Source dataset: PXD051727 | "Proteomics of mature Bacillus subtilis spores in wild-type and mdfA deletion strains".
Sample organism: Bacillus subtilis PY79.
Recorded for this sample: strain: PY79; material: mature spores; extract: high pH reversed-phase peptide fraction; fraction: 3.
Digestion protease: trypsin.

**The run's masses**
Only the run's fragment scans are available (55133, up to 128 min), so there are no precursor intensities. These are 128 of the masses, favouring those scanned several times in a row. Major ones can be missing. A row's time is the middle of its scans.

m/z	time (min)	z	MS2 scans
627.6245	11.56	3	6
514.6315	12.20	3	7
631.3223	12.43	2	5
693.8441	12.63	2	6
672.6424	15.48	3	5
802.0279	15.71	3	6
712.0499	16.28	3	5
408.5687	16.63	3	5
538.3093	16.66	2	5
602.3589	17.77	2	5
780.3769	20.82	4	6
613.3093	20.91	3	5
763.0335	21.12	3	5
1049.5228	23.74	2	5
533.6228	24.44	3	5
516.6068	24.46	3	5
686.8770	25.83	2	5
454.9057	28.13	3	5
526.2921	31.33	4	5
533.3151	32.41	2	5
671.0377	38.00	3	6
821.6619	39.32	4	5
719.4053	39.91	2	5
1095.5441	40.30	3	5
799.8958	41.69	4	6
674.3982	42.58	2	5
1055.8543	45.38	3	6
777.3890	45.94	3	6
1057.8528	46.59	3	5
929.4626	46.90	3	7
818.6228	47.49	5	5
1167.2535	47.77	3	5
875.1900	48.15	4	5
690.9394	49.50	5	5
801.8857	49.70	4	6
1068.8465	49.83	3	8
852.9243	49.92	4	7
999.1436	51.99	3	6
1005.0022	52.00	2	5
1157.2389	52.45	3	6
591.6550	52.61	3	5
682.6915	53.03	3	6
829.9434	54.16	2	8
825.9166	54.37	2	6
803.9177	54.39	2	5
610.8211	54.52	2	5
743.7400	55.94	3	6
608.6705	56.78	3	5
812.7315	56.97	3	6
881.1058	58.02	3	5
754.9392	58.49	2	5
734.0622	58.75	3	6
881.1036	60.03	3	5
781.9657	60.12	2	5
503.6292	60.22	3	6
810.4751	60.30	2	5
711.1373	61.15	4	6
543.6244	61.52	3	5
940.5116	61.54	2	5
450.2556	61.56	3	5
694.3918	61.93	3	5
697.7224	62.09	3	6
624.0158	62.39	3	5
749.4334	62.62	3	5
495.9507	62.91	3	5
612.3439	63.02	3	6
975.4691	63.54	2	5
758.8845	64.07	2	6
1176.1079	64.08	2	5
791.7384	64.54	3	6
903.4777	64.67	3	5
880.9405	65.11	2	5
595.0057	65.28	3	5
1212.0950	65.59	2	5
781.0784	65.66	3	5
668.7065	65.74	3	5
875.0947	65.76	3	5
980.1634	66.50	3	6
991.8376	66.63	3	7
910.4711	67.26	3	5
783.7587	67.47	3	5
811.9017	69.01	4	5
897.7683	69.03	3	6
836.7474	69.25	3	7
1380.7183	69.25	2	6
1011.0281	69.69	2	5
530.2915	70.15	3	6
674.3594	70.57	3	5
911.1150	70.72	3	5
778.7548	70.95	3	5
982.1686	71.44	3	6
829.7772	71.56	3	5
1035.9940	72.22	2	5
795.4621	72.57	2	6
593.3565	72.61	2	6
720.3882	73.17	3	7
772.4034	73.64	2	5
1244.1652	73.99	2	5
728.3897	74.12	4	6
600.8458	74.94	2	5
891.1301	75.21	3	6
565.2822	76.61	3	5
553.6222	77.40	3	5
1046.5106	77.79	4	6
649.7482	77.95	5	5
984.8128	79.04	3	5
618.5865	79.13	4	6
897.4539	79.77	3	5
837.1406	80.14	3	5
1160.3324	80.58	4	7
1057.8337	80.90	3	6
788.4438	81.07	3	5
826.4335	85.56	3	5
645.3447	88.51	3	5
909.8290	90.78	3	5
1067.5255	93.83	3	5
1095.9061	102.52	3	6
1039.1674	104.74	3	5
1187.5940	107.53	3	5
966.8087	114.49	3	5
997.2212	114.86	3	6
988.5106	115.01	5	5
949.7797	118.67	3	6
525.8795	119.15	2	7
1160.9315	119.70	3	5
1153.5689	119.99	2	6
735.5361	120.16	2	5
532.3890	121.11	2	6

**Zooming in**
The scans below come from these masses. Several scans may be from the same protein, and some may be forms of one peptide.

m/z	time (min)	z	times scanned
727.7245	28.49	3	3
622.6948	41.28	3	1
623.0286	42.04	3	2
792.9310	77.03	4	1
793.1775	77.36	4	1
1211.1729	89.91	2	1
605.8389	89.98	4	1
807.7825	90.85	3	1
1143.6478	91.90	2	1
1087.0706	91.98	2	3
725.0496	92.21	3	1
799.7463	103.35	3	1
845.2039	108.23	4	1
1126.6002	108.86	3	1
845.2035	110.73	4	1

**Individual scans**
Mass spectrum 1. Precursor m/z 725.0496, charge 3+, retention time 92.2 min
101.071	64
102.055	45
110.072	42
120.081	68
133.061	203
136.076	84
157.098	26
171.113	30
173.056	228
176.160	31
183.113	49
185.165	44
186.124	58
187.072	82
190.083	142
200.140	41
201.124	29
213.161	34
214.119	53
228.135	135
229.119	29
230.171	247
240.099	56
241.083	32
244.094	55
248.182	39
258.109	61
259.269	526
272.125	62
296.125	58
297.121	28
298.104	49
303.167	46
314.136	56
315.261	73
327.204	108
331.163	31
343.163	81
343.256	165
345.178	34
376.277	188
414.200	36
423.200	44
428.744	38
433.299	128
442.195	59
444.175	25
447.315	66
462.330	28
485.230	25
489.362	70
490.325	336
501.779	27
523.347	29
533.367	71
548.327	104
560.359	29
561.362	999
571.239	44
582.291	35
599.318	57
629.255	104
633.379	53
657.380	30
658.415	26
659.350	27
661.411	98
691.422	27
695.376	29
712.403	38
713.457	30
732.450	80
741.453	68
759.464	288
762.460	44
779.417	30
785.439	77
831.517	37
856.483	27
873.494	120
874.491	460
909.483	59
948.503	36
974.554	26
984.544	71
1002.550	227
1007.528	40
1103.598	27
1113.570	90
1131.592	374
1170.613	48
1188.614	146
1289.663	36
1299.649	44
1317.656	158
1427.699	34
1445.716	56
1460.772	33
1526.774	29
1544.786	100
Peptide call: [TMT6plex]-IFAPTDQEGEQVINVIGN
P(correct): 99%
Fragment ions:
imm(Q) 101.071
imm(E) 102.055
imm(F) 120.081
y(1) 133.061
int IG 171.113
y(2)-NH3 173.056
int VI-CO 185.165
int NV-CO 186.124
int EG 187.072
y(2) 190.083
int QV-CO 200.140
int VI 213.161
int NV 214.119
int QV 228.135
tag ion 230.171
int QE-H2O 240.099
int DQ 244.094
int QE 258.109
int PTD-H2O 296.125
y(3) 303.167
int PTD 314.136
a(1) 315.261
int VIN 327.204
b(1) 343.256
int GEQV 414.200
int PTDQ 442.195
int QEGE 444.175
a(2) 462.330
b(2) 490.325
a(3) 533.367
b(3) 561.362
int PTDQE 571.239
b(4) 658.415
b(5)-H2O 741.453
b(5) 759.464
b(6) 874.491
a(7) 974.554
b(7)-H2O 984.544
b(7) 1002.550
a(8) 1103.598
b(8) 1131.592
b(9)-H2O 1170.613
b(9) 1188.614
a(10) 1289.663
y(12) 1299.649
b(10) 1317.656
b(11)-H2O 1427.699
b(11) 1445.716
b(12)-H2O 1526.774
b(12) 1544.786

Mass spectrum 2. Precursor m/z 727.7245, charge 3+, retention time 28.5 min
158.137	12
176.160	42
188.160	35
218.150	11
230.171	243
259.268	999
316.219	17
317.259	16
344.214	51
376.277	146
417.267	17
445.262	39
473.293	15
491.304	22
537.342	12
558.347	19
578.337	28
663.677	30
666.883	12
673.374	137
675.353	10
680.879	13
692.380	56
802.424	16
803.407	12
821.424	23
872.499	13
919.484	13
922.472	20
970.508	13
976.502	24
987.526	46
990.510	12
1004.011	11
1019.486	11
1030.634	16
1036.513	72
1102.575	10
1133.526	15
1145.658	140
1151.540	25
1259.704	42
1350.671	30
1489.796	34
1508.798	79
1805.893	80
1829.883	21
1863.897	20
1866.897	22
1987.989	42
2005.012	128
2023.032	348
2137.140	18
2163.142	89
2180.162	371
Peptide call: [TMT6plex]-NTLDK[TMT6plex]DNTENSDK[TMT6plex]
P(correct): 99%
Fragment ions:
tag ion 230.171
a(1) 316.219
b(1) 344.214
y(1) 376.277
a(2) 417.267
b(2) 445.262
y(2)-H2O 473.293
y(2) 491.304
b(3) 558.347
y(3) 578.337
b(4) 673.374
y(4)-NH3 675.353
b(8)++ 680.879
y(4) 692.380
b(10)++ 802.424
y(5)-H2O 803.407
y(5) 821.424
y(12)++ 919.484
y(6) 922.472
y(7)-NH3 1019.486
b(5) 1030.634
y(7) 1036.513
y(8)-H2O 1133.526
b(6) 1145.658
y(8) 1151.540
b(7) 1259.704
b(9) 1489.796
y(9) 1508.798
b(12) 1805.893

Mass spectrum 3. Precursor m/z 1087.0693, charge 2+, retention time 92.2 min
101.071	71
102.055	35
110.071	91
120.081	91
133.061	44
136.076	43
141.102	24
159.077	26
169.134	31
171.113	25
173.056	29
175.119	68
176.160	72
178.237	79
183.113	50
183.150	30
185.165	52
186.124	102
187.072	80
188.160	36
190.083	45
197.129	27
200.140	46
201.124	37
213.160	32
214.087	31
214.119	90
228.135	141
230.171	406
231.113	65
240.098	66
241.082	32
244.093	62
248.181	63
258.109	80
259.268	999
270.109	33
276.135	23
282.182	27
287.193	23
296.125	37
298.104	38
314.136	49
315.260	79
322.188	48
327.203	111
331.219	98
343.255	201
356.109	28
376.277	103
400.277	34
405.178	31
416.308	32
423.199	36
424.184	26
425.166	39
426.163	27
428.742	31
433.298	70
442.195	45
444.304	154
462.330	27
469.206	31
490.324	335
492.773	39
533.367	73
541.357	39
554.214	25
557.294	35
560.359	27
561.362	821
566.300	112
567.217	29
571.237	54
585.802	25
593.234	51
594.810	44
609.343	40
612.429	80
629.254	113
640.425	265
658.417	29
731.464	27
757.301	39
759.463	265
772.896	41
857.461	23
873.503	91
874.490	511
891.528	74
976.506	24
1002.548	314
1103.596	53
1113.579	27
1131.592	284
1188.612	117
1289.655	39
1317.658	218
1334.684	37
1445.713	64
The same neutral mass as scan 1, at another charge and at about the same time. The peaks in common include that scan's b(6), b(7), b(8), b(9), b(10), b(11), y(1) and y(2).
Peptide call: [TMT6plex]-IFAPTDQEGEQVINVIGN
P(correct): 99%
Fragment ions:
imm(Q) 101.071
imm(E) 102.055
imm(F) 120.081
y(1) 133.061
y(2)-NH3 173.056
y(2) 190.083
tag ion 230.171
int PTD-H2O 296.125
int PTD 314.136
a(1) 315.260
int VIN 327.203
b(1) 343.255
int PTDQ 442.195
a(2) 462.330
b(2) 490.324
a(3) 533.367
b(3) 561.362
int PTDQE 571.237
b(4) 658.417
a(5) 731.464
b(5) 759.463
b(6) 874.490
b(7) 1002.548
a(8) 1103.596
b(8)-H2O 1113.579
b(8) 1131.592
b(9) 1188.612
a(10) 1289.655
b(10) 1317.658
b(11) 1445.713

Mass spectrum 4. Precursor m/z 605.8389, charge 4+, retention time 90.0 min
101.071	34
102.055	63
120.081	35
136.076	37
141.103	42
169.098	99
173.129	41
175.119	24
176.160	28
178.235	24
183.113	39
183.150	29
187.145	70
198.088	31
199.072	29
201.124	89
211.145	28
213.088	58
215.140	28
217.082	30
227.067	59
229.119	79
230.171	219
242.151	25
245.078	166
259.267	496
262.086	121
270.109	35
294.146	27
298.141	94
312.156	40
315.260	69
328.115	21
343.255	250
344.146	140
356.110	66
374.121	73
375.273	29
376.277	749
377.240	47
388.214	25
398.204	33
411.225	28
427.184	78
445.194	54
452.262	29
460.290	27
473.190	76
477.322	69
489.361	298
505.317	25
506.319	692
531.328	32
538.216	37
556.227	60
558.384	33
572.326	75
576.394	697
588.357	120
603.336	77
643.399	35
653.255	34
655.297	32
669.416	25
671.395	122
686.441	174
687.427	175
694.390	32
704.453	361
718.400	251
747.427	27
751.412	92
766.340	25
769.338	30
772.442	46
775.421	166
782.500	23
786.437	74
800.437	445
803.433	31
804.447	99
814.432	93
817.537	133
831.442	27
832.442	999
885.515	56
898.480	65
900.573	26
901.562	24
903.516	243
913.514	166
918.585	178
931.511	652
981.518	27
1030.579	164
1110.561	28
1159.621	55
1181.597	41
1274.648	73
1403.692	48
Peptide call: [TMT6plex]-LYPN[Deamidated]GGVVEDEVTLQSIK[TMT6plex]
P(correct): 98%
Fragment ions:
imm(Q) 101.071
imm(E) 102.055
imm(Y) 136.076
int VT-CO 173.129
int VT-H2O 183.113
int TL-CO 187.145
int VT 201.124
int PN[Deamidated] 213.088
int TL 215.140
int ED-CO 217.082
int ED-H2O 227.067
int VE 229.119
tag ion 230.171
int LQ 242.151
int ED 245.078
int PN[Deamidated]G 270.109
a(1) 315.260
b(1) 343.255
int VED 344.146
int EDE-H2O 356.110
int EDE 374.121
y(1) 376.277
int DEVT 445.194
int VEDE 473.190
y(2) 489.361
b(2) 506.319
y(3)-H2O 558.384
y(3) 576.394
y(4)-H2O 686.441
y(4)-NH3 687.427
y(4) 704.453
b(4) 718.400
a(5) 747.427
b(5) 775.421
y(12)-NH3++ 786.437
a(6) 804.447
b(6)-H2O 814.432
y(5) 817.537
b(6) 832.442
y(6)-H2O 900.573
y(6)-NH3 901.562
a(7) 903.516
y(6) 918.585
b(7) 931.511
b(8) 1030.579
b(9) 1159.621
b(10) 1274.648
b(11) 1403.692

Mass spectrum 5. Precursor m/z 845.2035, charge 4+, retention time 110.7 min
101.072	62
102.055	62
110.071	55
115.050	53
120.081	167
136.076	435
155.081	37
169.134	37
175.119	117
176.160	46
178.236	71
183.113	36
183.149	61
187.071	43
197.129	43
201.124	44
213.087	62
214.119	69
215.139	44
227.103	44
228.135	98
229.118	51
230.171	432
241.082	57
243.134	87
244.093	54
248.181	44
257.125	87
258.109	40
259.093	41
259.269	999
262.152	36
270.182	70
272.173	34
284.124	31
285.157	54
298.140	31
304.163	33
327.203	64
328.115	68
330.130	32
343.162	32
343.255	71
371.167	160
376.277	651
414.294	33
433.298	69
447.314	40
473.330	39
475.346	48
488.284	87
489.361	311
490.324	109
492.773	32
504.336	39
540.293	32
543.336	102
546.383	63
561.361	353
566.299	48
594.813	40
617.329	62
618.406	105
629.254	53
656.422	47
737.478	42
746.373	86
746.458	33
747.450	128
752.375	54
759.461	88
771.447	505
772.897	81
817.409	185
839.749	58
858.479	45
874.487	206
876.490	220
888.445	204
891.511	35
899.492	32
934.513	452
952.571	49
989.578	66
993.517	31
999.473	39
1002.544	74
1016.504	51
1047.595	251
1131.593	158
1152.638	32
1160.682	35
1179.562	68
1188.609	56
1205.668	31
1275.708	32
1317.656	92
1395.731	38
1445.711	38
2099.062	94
Compared with scan 1, this peptide measures about 1204.66 Da heavier. Recurring here: that scan's b(3), b(5), b(6), b(7), b(8), b(9), b(10) and b(11).
Peptide call: [TMT6plex]-IFAPTDQEGEQVINVIGNAYIEEEIK[TMT6plex]
P(correct): 99%
Fragment ions:
imm(Q) 101.072
imm(E) 102.055
imm(F) 120.081
imm(Y) 136.076
tag ion 230.171
int VIG 270.182
int IGN 285.157
int VIN 327.203
b(1) 343.255
y(1) 376.277
y(2) 489.361
b(2) 490.324
b(3) 561.361
y(3) 618.406
y(4) 747.450
b(5) 759.461
y(5)-H2O 858.479
b(6) 874.487
y(5) 876.490
y(6) 989.578
b(7) 1002.544
b(8) 1131.593
y(7) 1152.638
b(9) 1188.609
y(8)-H2O 1205.668
b(10) 1317.656
b(11) 1445.711

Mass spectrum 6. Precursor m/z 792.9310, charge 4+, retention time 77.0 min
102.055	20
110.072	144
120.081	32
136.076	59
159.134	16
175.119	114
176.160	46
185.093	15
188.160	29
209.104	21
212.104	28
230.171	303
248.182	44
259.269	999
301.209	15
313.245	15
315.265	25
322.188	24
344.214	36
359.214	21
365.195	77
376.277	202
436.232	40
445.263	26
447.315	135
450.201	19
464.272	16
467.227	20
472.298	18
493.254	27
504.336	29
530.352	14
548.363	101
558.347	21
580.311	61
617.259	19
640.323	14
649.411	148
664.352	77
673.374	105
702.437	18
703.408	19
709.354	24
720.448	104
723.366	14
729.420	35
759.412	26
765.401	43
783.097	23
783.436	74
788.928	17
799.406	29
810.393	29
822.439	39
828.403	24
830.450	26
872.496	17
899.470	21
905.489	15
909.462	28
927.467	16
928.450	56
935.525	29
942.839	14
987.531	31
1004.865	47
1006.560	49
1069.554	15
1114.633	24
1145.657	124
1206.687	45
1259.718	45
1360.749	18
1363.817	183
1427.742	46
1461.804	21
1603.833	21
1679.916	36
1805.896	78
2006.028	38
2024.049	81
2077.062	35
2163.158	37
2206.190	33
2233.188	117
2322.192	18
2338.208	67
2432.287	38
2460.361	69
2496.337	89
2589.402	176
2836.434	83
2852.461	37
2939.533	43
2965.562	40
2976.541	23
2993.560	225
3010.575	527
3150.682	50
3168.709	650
Against scan 2, this peptide measures about 987.54 Da heavier. Recurring here: scan 2's b(1), b(2), b(3), b(4), b(6) and b(12). Shifted by that mass: scan 2's y(1) to 1363.817 (y(9) here), y(4) to 1679.916 (y(12) here), y(7) to 2024.049 (y(15) here), y(9) to 2496.337 (y(17) here).
Peptide call: [TMT6plex]-NTLDK[TMT6plex]DNTENSDK[TMT6plex]ALLEIYER
P(correct): 99%
Fragment ions:
imm(E) 102.055
imm(Y) 136.076
y(1) 175.119
tag ion 230.171
b(1) 344.214
b(2) 445.263
y(3)-NH3 450.201
y(3) 467.227
a(3) 530.352
b(3) 558.347
y(4) 580.311
b(4) 673.374
y(5) 709.354
b(15)+++ 783.097
y(11)++ 783.436
y(6) 822.439
y(7) 935.525
y(8) 1006.560
b(6) 1145.657
b(8) 1360.749
y(9) 1363.817
b(10) 1603.833
y(12) 1679.916
b(12) 1805.896
y(15)-H2O 2006.028
y(15) 2024.049
b(13) 2163.158
b(16) 2460.361
y(17) 2496.337
b(17) 2589.402
parent 3168.709

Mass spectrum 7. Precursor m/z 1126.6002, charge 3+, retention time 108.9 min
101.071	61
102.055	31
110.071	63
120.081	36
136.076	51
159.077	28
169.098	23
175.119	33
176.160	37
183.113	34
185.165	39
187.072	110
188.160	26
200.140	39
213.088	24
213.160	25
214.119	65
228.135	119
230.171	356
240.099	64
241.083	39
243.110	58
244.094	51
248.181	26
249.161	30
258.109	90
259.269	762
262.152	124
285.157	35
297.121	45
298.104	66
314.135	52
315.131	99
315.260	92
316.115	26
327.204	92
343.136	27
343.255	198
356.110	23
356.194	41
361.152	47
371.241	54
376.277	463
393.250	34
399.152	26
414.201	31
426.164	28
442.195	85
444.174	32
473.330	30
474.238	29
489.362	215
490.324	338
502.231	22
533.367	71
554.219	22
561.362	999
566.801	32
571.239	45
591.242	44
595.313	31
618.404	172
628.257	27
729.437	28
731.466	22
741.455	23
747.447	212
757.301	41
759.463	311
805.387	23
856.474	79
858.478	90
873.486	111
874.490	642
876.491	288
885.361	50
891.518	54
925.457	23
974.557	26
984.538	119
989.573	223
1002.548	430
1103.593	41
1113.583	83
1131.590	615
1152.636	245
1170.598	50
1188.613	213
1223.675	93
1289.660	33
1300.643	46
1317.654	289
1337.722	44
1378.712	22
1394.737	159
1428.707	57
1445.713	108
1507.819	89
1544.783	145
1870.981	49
Same neutral mass as scan 5, in a different charge state, but 2 min earlier. Recurring here: scan 5's b(11), y(1), y(2), y(3), y(4), y(5), y(6) and y(7).
Peptide call: [TMT6plex]-IFAPTDQEGEQVINVIGNAYIEEEIK[TMT6plex]
P(correct): 99%
Fragment ions:
imm(Q) 101.071
imm(E) 102.055
imm(F) 120.081
imm(Y) 136.076
int EG-CO 159.077
int AP 169.098
int VI-CO 185.165
int EG 187.072
int QV-CO 200.140
int VI 213.160
int NV 214.119
int QV 228.135
tag ion 230.171
int QE-H2O 240.099
int GNA 243.110
int DQ 244.094
int QE 258.109
int IGN 285.157
int QEG-H2O 297.121
int EGE-H2O 298.104
int PTD 314.135
int QEG 315.131
a(1) 315.260
int EGE 316.115
int VIN 327.204
b(1) 343.255
int IGNA 356.194
y(1) 376.277
int GEQV 414.201
int PTDQ 442.195
int QEGE 444.174
y(2) 489.362
b(2) 490.324
a(3) 533.367
b(3) 561.362
int PTDQE 571.239
y(3) 618.404
int PTDQEG 628.257
y(4)-H2O 729.437
a(5) 731.466
b(5)-H2O 741.455
y(4) 747.447
b(5) 759.463
b(6)-H2O 856.474
y(5)-H2O 858.478
b(6) 874.490
y(5) 876.491
a(7) 974.557
b(7)-H2O 984.538
y(6) 989.573
b(7) 1002.548
a(8) 1103.593
b(8)-H2O 1113.583
b(8) 1131.590
y(7) 1152.636
b(9)-H2O 1170.598
b(9) 1188.613
y(8) 1223.675
a(10) 1289.660
b(10) 1317.654
y(9) 1337.722
y(10) 1394.737
b(11) 1445.713
y(11) 1507.819
b(12) 1544.783
b(15) 1870.981

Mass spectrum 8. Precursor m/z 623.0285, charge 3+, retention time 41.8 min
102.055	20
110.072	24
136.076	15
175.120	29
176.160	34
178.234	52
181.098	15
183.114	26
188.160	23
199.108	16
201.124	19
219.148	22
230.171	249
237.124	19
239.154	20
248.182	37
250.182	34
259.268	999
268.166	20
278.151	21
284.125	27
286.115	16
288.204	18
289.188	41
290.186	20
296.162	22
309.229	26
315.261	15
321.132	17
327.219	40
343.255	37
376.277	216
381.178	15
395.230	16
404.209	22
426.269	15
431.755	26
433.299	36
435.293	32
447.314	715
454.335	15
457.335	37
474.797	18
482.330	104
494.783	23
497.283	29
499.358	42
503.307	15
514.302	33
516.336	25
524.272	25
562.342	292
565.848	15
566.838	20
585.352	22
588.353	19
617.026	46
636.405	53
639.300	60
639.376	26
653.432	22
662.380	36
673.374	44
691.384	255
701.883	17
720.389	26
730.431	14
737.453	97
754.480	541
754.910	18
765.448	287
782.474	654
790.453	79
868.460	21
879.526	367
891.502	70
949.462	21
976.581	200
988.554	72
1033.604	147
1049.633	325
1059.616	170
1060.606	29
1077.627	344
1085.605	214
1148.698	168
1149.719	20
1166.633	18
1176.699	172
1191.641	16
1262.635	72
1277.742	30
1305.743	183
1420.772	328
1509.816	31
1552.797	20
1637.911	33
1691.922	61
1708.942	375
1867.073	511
Peptide call: [TMT6plex]-LRPGEPPTVEN[Deamidated]AK[TMT6plex]
P(correct): 99%
Fragment ions:
imm(E) 102.055
int PT-H2O 181.098
int TV-H2O 183.114
int PT 199.108
int TV 201.124
tag ion 230.171
b(2)++ 250.182
int PPT-H2O 278.151
int PGE 284.125
int PPT 296.162
a(1) 315.261
b(4)++ 327.219
b(1) 343.255
y(1) 376.277
int PGEP 381.178
int PPTV 395.230
b(6)-NH3++ 431.755
y(2) 447.314
b(2)-NH3 482.330
y(7)++ 494.783
b(2) 499.358
int PPTVE 524.272
y(3) 562.342
parent-H2O+++ 617.026
b(4)-NH3 636.405
int PPTVEN[Deamidated] 639.300
b(4) 653.432
y(4)-H2O 673.374
y(4) 691.384
b(11)-H2O++ 701.883
a(5) 754.480
b(5)-NH3 765.448
b(5) 782.474
y(5) 790.453
b(6) 879.526
y(6) 891.502
b(7) 976.581
y(7) 988.554
a(8) 1049.633
b(8)-H2O 1059.616
b(8)-NH3 1060.606
b(8) 1077.627
y(8) 1085.605
a(9) 1148.698
b(9) 1176.699
a(10) 1277.742
b(10) 1305.743
b(11) 1420.772
parent 1867.073

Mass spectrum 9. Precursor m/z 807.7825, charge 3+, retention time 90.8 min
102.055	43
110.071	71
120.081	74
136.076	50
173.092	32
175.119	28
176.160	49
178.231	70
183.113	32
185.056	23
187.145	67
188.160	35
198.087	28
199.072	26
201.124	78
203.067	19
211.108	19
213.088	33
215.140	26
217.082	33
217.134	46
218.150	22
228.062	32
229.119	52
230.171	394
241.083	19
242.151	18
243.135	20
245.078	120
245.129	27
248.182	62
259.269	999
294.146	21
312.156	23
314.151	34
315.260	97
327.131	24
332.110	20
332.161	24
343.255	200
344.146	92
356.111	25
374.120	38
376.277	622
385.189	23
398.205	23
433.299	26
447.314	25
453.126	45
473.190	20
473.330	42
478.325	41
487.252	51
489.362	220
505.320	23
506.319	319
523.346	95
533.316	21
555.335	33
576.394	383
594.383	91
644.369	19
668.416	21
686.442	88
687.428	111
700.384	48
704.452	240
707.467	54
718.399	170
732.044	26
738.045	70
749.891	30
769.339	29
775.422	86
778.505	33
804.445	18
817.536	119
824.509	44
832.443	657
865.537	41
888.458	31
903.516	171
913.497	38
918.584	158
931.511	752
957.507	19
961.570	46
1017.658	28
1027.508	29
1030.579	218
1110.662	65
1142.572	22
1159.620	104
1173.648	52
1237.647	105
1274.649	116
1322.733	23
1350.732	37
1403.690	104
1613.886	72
Peptide call: [TMT6plex]-LYPN[Deamidated]GGVVEDEVTLQSIK[TMT6plex] with an M+1 precursor
P(correct): 90%
Fragment ions:
imm(E) 102.055
imm(Y) 136.076
int VT-H2O 183.113
int TL-CO 187.145
int VT 201.124
int VE-H2O 211.108
int PN[Deamidated] 213.088
int TL 215.140
int ED-CO 217.082
int VE 229.119
tag ion 230.171
int LQ 242.151
int ED 245.078
a(1) 315.260
int PN[Deamidated]GG 327.131
b(1) 343.255
int VED 344.146
int EDE-H2O 356.111
int EDE 374.120
y(1) 376.277
int VEDE 473.190
a(2) 478.325
y(2) 489.362
b(2) 506.319
y(3) 576.394
y(4)-H2O 686.442
y(4)-NH3 687.428
b(4)-H2O 700.384
y(4) 704.452
b(4) 718.399
b(5) 775.422
a(6) 804.445
y(5) 817.536
b(6) 832.443
a(7) 903.516
b(7)-H2O 913.497
y(6) 918.584
b(7) 931.511
y(7) 1017.658
b(8) 1030.579
b(9) 1159.620
b(10) 1274.649
b(11) 1403.690

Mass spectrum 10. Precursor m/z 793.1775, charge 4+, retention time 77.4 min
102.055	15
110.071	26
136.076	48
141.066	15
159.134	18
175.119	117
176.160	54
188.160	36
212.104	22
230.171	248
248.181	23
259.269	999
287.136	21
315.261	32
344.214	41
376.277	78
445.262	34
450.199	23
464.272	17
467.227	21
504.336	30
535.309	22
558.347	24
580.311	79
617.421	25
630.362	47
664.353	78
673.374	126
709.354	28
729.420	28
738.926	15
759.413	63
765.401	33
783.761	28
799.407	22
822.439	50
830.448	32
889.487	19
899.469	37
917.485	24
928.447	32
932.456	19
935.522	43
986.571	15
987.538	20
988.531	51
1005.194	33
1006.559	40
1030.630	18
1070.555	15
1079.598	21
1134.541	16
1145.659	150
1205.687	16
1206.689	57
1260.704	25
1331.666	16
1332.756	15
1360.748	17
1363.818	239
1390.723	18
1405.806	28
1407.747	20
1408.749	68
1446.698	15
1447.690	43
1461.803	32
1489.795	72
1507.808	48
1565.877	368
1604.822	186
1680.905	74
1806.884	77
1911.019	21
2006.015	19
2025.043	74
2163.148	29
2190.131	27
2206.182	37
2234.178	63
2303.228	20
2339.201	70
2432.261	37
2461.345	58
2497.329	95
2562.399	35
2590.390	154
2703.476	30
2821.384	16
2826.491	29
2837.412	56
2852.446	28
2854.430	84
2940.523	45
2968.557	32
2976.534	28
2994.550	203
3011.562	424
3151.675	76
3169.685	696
Against scan 6, this peptide measures about 0.99 Da heavier. Shared peaks include that scan's y(1), y(3), y(4), y(5), y(6), y(7), y(8) and y(9). Moved by the same mass: that scan's b(10) to 1604.822, b(12) to 1806.884, b(16) to 2461.345, b(17) to 2590.390, y(12) to 1680.905.
Peptide call: [TMT6plex]-NTLDK[TMT6plex]DNTEN[Deamidated]SDK[TMT6plex]ALLEIYER
P(correct): 99%
Fragment ions:
imm(E) 102.055
imm(Y) 136.076
y(1) 175.119
tag ion 230.171
y(2)-NH3 287.136
b(1) 344.214
b(2) 445.262
y(3)-NH3 450.199
y(3) 467.227
b(3) 558.347
y(4) 580.311
b(4) 673.374
y(5) 709.354
y(6) 822.439
y(7) 935.522
y(8) 1006.559
b(5) 1030.630
b(6) 1145.659
a(8) 1332.756
b(8) 1360.748
y(9) 1363.818
a(9) 1461.803
b(9) 1489.795
y(11) 1565.877
b(10) 1604.822
y(12) 1680.905
b(12) 1806.884
y(15) 2025.043
b(16) 2461.345
y(17) 2497.329
a(17) 2562.399
b(17) 2590.390
b(18) 2703.476
y(20) 2826.491
parent 3169.685

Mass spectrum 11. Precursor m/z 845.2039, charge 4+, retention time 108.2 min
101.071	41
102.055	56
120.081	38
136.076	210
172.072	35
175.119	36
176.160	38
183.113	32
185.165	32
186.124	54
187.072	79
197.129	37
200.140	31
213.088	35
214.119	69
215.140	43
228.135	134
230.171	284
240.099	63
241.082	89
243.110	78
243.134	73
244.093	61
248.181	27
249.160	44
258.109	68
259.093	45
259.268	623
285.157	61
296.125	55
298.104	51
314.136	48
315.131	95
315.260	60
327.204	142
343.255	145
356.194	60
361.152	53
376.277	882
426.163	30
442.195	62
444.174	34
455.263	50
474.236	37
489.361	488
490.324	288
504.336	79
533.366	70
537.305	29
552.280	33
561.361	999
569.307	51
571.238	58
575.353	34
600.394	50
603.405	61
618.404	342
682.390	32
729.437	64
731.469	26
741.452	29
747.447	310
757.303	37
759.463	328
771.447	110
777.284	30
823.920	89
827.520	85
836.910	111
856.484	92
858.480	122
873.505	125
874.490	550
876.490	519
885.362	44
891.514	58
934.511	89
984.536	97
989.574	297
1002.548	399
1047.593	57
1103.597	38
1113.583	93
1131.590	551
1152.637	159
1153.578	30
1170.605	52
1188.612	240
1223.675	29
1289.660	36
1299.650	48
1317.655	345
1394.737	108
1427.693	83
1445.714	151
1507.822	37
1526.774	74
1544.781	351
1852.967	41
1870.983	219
The same precursor as scan 5, but 2 min earlier. Recurring here: scan 5's b(11), y(1), y(2), y(3), y(4), y(5), y(6) and y(7).
Peptide call: [TMT6plex]-IFAPTDQEGEQVINVIGNAYIEEEIK[TMT6plex]
P(correct): 99%
Fragment ions:
imm(Q) 101.071
imm(E) 102.055
imm(F) 120.081
imm(Y) 136.076
int GN 172.072
int NV-CO 186.124
int EG 187.072
int QV-CO 200.140
int NV 214.119
int IE-CO 215.140
int QV 228.135
tag ion 230.171
int QE-H2O 240.099
int EE-H2O 241.082
int GNA 243.110
int IE 243.134
int DQ 244.093
int QE 258.109
int EE 259.093
int IGN 285.157
int PTD-H2O 296.125
int PTD 314.136
int QEG 315.131
a(1) 315.260
int VIN 327.204
b(1) 343.255
int IGNA 356.194
y(1) 376.277
int PTDQ 442.195
int QEGE 444.174
int QVIN 455.263
y(2) 489.361
b(2) 490.324
a(3) 533.366
b(3) 561.361
int PTDQE 571.238
y(3)-H2O 600.394
y(3) 618.404
y(4)-H2O 729.437
a(5) 731.469
b(5)-H2O 741.452
y(4) 747.447
b(5) 759.463
b(6)-H2O 856.484
y(5)-H2O 858.480
b(6) 874.490
y(5) 876.490
b(7)-H2O 984.536
y(6) 989.574
b(7) 1002.548
a(8) 1103.597
b(8)-H2O 1113.583
b(8) 1131.590
y(7) 1152.637
b(9)-H2O 1170.605
b(9) 1188.612
y(8) 1223.675
a(10) 1289.660
b(10)-H2O 1299.650
b(10) 1317.655
y(10) 1394.737
b(11)-H2O 1427.693
b(11) 1445.714
y(11) 1507.822
b(12)-H2O 1526.774
b(12) 1544.781
b(15)-H2O 1852.967
b(15) 1870.983

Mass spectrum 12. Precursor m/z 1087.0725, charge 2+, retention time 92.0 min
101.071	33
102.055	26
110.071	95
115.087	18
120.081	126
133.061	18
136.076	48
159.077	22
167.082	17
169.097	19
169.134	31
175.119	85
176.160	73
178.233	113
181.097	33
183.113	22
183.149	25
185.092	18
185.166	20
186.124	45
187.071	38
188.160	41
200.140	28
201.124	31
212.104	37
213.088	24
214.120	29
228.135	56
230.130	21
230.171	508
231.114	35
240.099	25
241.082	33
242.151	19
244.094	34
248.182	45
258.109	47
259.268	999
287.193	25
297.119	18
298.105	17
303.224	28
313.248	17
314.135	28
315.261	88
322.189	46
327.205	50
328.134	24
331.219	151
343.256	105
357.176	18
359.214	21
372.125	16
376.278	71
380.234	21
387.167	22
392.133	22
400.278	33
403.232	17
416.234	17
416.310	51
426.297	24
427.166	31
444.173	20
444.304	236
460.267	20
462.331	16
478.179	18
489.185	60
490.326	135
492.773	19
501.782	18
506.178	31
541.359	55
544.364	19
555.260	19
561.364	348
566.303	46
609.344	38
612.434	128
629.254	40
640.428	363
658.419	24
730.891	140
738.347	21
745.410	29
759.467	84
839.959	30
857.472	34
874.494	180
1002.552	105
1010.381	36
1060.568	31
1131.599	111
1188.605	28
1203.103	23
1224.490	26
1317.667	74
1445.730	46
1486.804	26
Same neutral mass as scan 1, at another charge and at about the same time. The peaks in common include scan 1's b(5), b(6), b(7), b(8), b(9), b(10), b(11) and y(1).
Peptide call: [TMT6plex]-IFAPTDQEGEQVINVIGN
P(correct): 99%
Fragment ions:
imm(Q) 101.071
imm(E) 102.055
imm(F) 120.081
y(1) 133.061
tag ion 230.171
int PTD 314.135
a(1) 315.261
int VIN 327.205
b(1) 343.256
int EQV 357.176
int QEGE 444.173
a(2) 462.331
b(2) 490.326
b(3) 561.364
b(4) 658.419
b(5) 759.467
b(6) 874.494
b(7) 1002.552
b(8) 1131.599
b(9) 1188.605
b(10) 1317.667
b(11) 1445.730

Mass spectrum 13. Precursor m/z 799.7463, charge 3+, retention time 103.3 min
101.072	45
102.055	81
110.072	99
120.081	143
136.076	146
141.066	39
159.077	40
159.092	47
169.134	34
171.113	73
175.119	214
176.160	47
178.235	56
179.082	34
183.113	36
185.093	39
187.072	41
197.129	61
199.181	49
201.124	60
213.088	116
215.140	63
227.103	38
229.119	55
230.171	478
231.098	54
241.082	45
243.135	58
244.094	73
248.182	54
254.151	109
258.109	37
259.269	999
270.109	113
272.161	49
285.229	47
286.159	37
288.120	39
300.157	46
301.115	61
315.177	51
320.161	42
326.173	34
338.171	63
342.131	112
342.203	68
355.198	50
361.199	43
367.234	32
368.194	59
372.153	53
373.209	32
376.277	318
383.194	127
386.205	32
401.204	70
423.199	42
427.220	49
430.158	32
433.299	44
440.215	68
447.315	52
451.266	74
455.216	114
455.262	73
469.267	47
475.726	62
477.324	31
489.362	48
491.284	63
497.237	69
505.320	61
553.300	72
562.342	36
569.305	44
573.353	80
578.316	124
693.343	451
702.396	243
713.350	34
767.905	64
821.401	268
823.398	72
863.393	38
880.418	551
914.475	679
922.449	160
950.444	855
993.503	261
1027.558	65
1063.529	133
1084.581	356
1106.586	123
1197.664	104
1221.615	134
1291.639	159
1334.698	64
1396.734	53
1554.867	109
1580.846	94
Peptide call: [TMT6plex]-GFGSDQEILDLIGENEYLR
P(correct): 99%
Fragment ions:
imm(Q) 101.072
imm(E) 102.055
imm(F) 120.081
imm(Y) 136.076
y(1) 175.119
tag ion 230.171
int IGE 300.157
int GEN 301.115
int ILD 342.203
int GENE 430.158
y(3) 451.266
b(3) 491.284
b(4) 578.316
b(5) 693.343
b(6) 821.401
y(6) 823.398
y(7)-NH3 863.393
y(7) 880.418
a(7) 922.449
b(7) 950.444
y(8) 993.503
b(8) 1063.529
y(9) 1106.586
y(10) 1221.615
b(10) 1291.639
y(11) 1334.698

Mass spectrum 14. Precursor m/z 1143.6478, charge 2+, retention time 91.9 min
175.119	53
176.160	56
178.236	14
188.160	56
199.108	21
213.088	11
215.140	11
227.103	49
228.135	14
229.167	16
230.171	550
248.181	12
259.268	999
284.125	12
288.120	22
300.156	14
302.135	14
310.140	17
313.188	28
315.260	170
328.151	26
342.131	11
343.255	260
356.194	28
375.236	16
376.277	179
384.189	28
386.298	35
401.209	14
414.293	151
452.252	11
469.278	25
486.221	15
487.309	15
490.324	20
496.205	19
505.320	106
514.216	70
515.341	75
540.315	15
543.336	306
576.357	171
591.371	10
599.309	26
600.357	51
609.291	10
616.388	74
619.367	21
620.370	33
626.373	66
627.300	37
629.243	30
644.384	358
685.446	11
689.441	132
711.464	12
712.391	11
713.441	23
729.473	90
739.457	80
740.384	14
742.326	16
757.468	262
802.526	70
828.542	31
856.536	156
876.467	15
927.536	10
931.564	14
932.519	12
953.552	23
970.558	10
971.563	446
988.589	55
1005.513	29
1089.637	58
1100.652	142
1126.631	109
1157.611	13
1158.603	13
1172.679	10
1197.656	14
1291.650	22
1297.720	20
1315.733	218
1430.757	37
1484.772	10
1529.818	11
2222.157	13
Peptide call: [TMT6plex]-LAETLVDPETGEILAEK[TMT6plex]
P(correct): 99%
Fragment ions:
int PE-CO 199.108
int DP 213.088
int TL 215.140
int PE 227.103
tag ion 230.171
int AET-H2O 284.125
int ETG 288.120
int GEI 300.156
int AET 302.135
int PET-H2O 310.140
a(1) 315.260
int PET 328.151
int DPE 342.131
b(1) 343.255
y(1) 376.277
a(2) 386.298
b(2) 414.293
y(2)-H2O 487.309
y(2) 505.320
int PETGE 514.216
a(3) 515.341
b(3) 543.336
y(3) 576.357
a(4) 616.388
b(4)-H2O 626.373
int PETGEI 627.300
b(4) 644.384
y(4) 689.441
a(5) 729.473
b(5)-H2O 739.457
b(5) 757.468
y(5) 802.526
a(6) 828.542
b(6) 856.536
y(6) 931.564
b(7)-H2O 953.552
b(7) 971.563
y(7) 988.589
y(8) 1089.637
b(9) 1197.656
y(10)-H2O 1297.720
y(10) 1315.733
y(11) 1430.757
b(12) 1484.772
y(12) 1529.818

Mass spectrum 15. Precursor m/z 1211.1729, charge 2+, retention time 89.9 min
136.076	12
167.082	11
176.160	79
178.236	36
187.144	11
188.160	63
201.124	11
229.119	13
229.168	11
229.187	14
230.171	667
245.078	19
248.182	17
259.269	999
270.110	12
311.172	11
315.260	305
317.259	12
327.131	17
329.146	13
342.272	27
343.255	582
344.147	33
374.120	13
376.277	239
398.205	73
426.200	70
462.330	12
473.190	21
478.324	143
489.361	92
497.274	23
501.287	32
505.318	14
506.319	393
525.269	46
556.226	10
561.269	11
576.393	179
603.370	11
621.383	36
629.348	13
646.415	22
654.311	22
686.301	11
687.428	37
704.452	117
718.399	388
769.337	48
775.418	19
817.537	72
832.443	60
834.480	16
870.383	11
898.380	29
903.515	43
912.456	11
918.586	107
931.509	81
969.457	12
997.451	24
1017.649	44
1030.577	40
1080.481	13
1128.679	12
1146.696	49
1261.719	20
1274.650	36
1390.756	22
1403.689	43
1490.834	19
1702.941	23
Peptide call: [TMT6plex]-LYPN[Deamidated]GGVVEDEVTLQSIK[TMT6plex] with an M+1 precursor
P(correct): 90%
Fragment ions:
imm(Y) 136.076
int VT 201.124
int VE 229.119
tag ion 230.171
int ED 245.078
int PN[Deamidated]G 270.110
a(1) 315.260
int PN[Deamidated]GG 327.131
int N[Deamidated]GGV 329.146
b(1) 343.255
int VED 344.147
int EDE 374.120
y(1) 376.277
int PN[Deamidated]GGV 426.200
int VEDE 473.190
a(2) 478.324
y(2) 489.361
b(2) 506.319
int PN[Deamidated]GGVV 525.269
y(3) 576.393
b(3) 603.370
y(4)-NH3 687.428
y(4) 704.452
b(4) 718.399
b(5) 775.418
y(5) 817.537
b(6) 832.443
a(7) 903.515
y(6) 918.586
b(7) 931.509
y(7) 1017.649
b(8) 1030.577
y(8)-H2O 1128.679
y(8) 1146.696
y(9) 1261.719
b(10) 1274.650
y(10) 1390.756
b(11) 1403.689
y(14) 1702.941

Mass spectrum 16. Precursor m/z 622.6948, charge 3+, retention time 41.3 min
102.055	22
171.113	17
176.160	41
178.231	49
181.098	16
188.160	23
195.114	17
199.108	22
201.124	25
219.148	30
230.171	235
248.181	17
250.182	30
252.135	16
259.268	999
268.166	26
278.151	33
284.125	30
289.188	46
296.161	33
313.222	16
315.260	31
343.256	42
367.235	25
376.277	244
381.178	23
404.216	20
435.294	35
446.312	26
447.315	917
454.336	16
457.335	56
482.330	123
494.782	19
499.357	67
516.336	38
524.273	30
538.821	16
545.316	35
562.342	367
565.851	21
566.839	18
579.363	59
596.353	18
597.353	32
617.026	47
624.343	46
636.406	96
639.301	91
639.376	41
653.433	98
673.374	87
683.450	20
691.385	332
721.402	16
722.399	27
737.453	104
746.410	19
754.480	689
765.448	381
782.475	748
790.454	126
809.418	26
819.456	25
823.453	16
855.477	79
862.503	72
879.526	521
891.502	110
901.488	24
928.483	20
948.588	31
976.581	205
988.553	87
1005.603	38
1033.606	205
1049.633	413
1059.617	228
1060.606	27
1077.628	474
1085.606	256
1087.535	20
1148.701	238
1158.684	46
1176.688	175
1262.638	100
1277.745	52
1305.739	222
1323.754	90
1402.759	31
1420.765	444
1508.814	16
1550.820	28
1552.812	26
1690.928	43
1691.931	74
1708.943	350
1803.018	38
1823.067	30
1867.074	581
Compared with scan 8, the neutral mass is about 1.00 Da lighter. The peaks in common include that scan's b(5), b(6), b(7), b(8), b(9), b(10), y(1) and y(2).
Peptide call: [TMT6plex]-LRPGEPPTVENAK[TMT6plex]
P(correct): 90%
Fragment ions:
imm(E) 102.055
tag ion 230.171
b(2)++ 250.182
int PPT-H2O 278.151
int PGE 284.125
int PPT 296.161
a(1) 315.260
b(1) 343.256
y(1) 376.277
int PGEP 381.178
y(2) 447.315
b(2)-NH3 482.330
b(2) 499.357
int PPTVE 524.273
parent-NH3+++ 617.026
b(4)-NH3 636.406
b(4) 653.433
y(4)-NH3 673.374
a(5) 754.480
b(5)-NH3 765.448
b(5) 782.475
b(6)-NH3 862.503
b(6) 879.526
a(7) 948.588
b(7) 976.581
a(8) 1049.633
b(8)-H2O 1059.617
b(8)-NH3 1060.606
b(8) 1077.628
a(9) 1148.701
b(9)-H2O 1158.684
b(9) 1176.688
a(10) 1277.745
b(10) 1305.739
b(11)-NH3 1402.759

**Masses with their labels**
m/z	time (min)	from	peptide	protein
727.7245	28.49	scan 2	[TMT6plex]-NTLDK[TMT6plex]DNTENSDK[TMT6plex]	rpoB
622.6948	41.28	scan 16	[TMT6plex]-LRPGEPPTVENAK[TMT6plex]	rpoB
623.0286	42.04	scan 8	[TMT6plex]-LRPGEPPTVEN[Deamidated]AK[TMT6plex]	rpoB
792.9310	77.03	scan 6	[TMT6plex]-NTLDK[TMT6plex]DNTENSDK[TMT6plex]ALLEIYER	rpoB
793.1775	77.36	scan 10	[TMT6plex]-NTLDK[TMT6plex]DNTEN[Deamidated]SDK[TMT6plex]ALLEIYER	rpoB
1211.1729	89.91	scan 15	[TMT6plex]-LYPN[Deamidated]GGVVEDEVTLQSIK[TMT6plex] with an M+1 precursor	rpoB
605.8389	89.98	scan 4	[TMT6plex]-LYPN[Deamidated]GGVVEDEVTLQSIK[TMT6plex]	rpoB
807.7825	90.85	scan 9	[TMT6plex]-LYPN[Deamidated]GGVVEDEVTLQSIK[TMT6plex] with an M+1 precursor	rpoB
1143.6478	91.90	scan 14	[TMT6plex]-LAETLVDPETGEILAEK[TMT6plex]	rpoB
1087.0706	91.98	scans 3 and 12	[TMT6plex]-IFAPTDQEGEQVINVIGN	rpoB
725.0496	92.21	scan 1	[TMT6plex]-IFAPTDQEGEQVINVIGN	rpoB
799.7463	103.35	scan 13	[TMT6plex]-GFGSDQEILDLIGENEYLR	rpoB
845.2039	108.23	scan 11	[TMT6plex]-IFAPTDQEGEQVINVIGNAYIEEEIK[TMT6plex]	rpoB
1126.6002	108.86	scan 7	[TMT6plex]-IFAPTDQEGEQVINVIGNAYIEEEIK[TMT6plex]	rpoB
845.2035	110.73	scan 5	[TMT6plex]-IFAPTDQEGEQVINVIGNAYIEEEIK[TMT6plex]	rpoB

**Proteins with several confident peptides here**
- Scans 1, 2, 3, 4, 5, 6, 7, 8, 9, 10, 11, 12, 13, 14, 15 and 16: 8 peptides of DNA-directed RNA polymerase subunit beta (rpoB, P37870). These scans cover residues 200-252, 290-306 and 331-374 of its 1193 residues.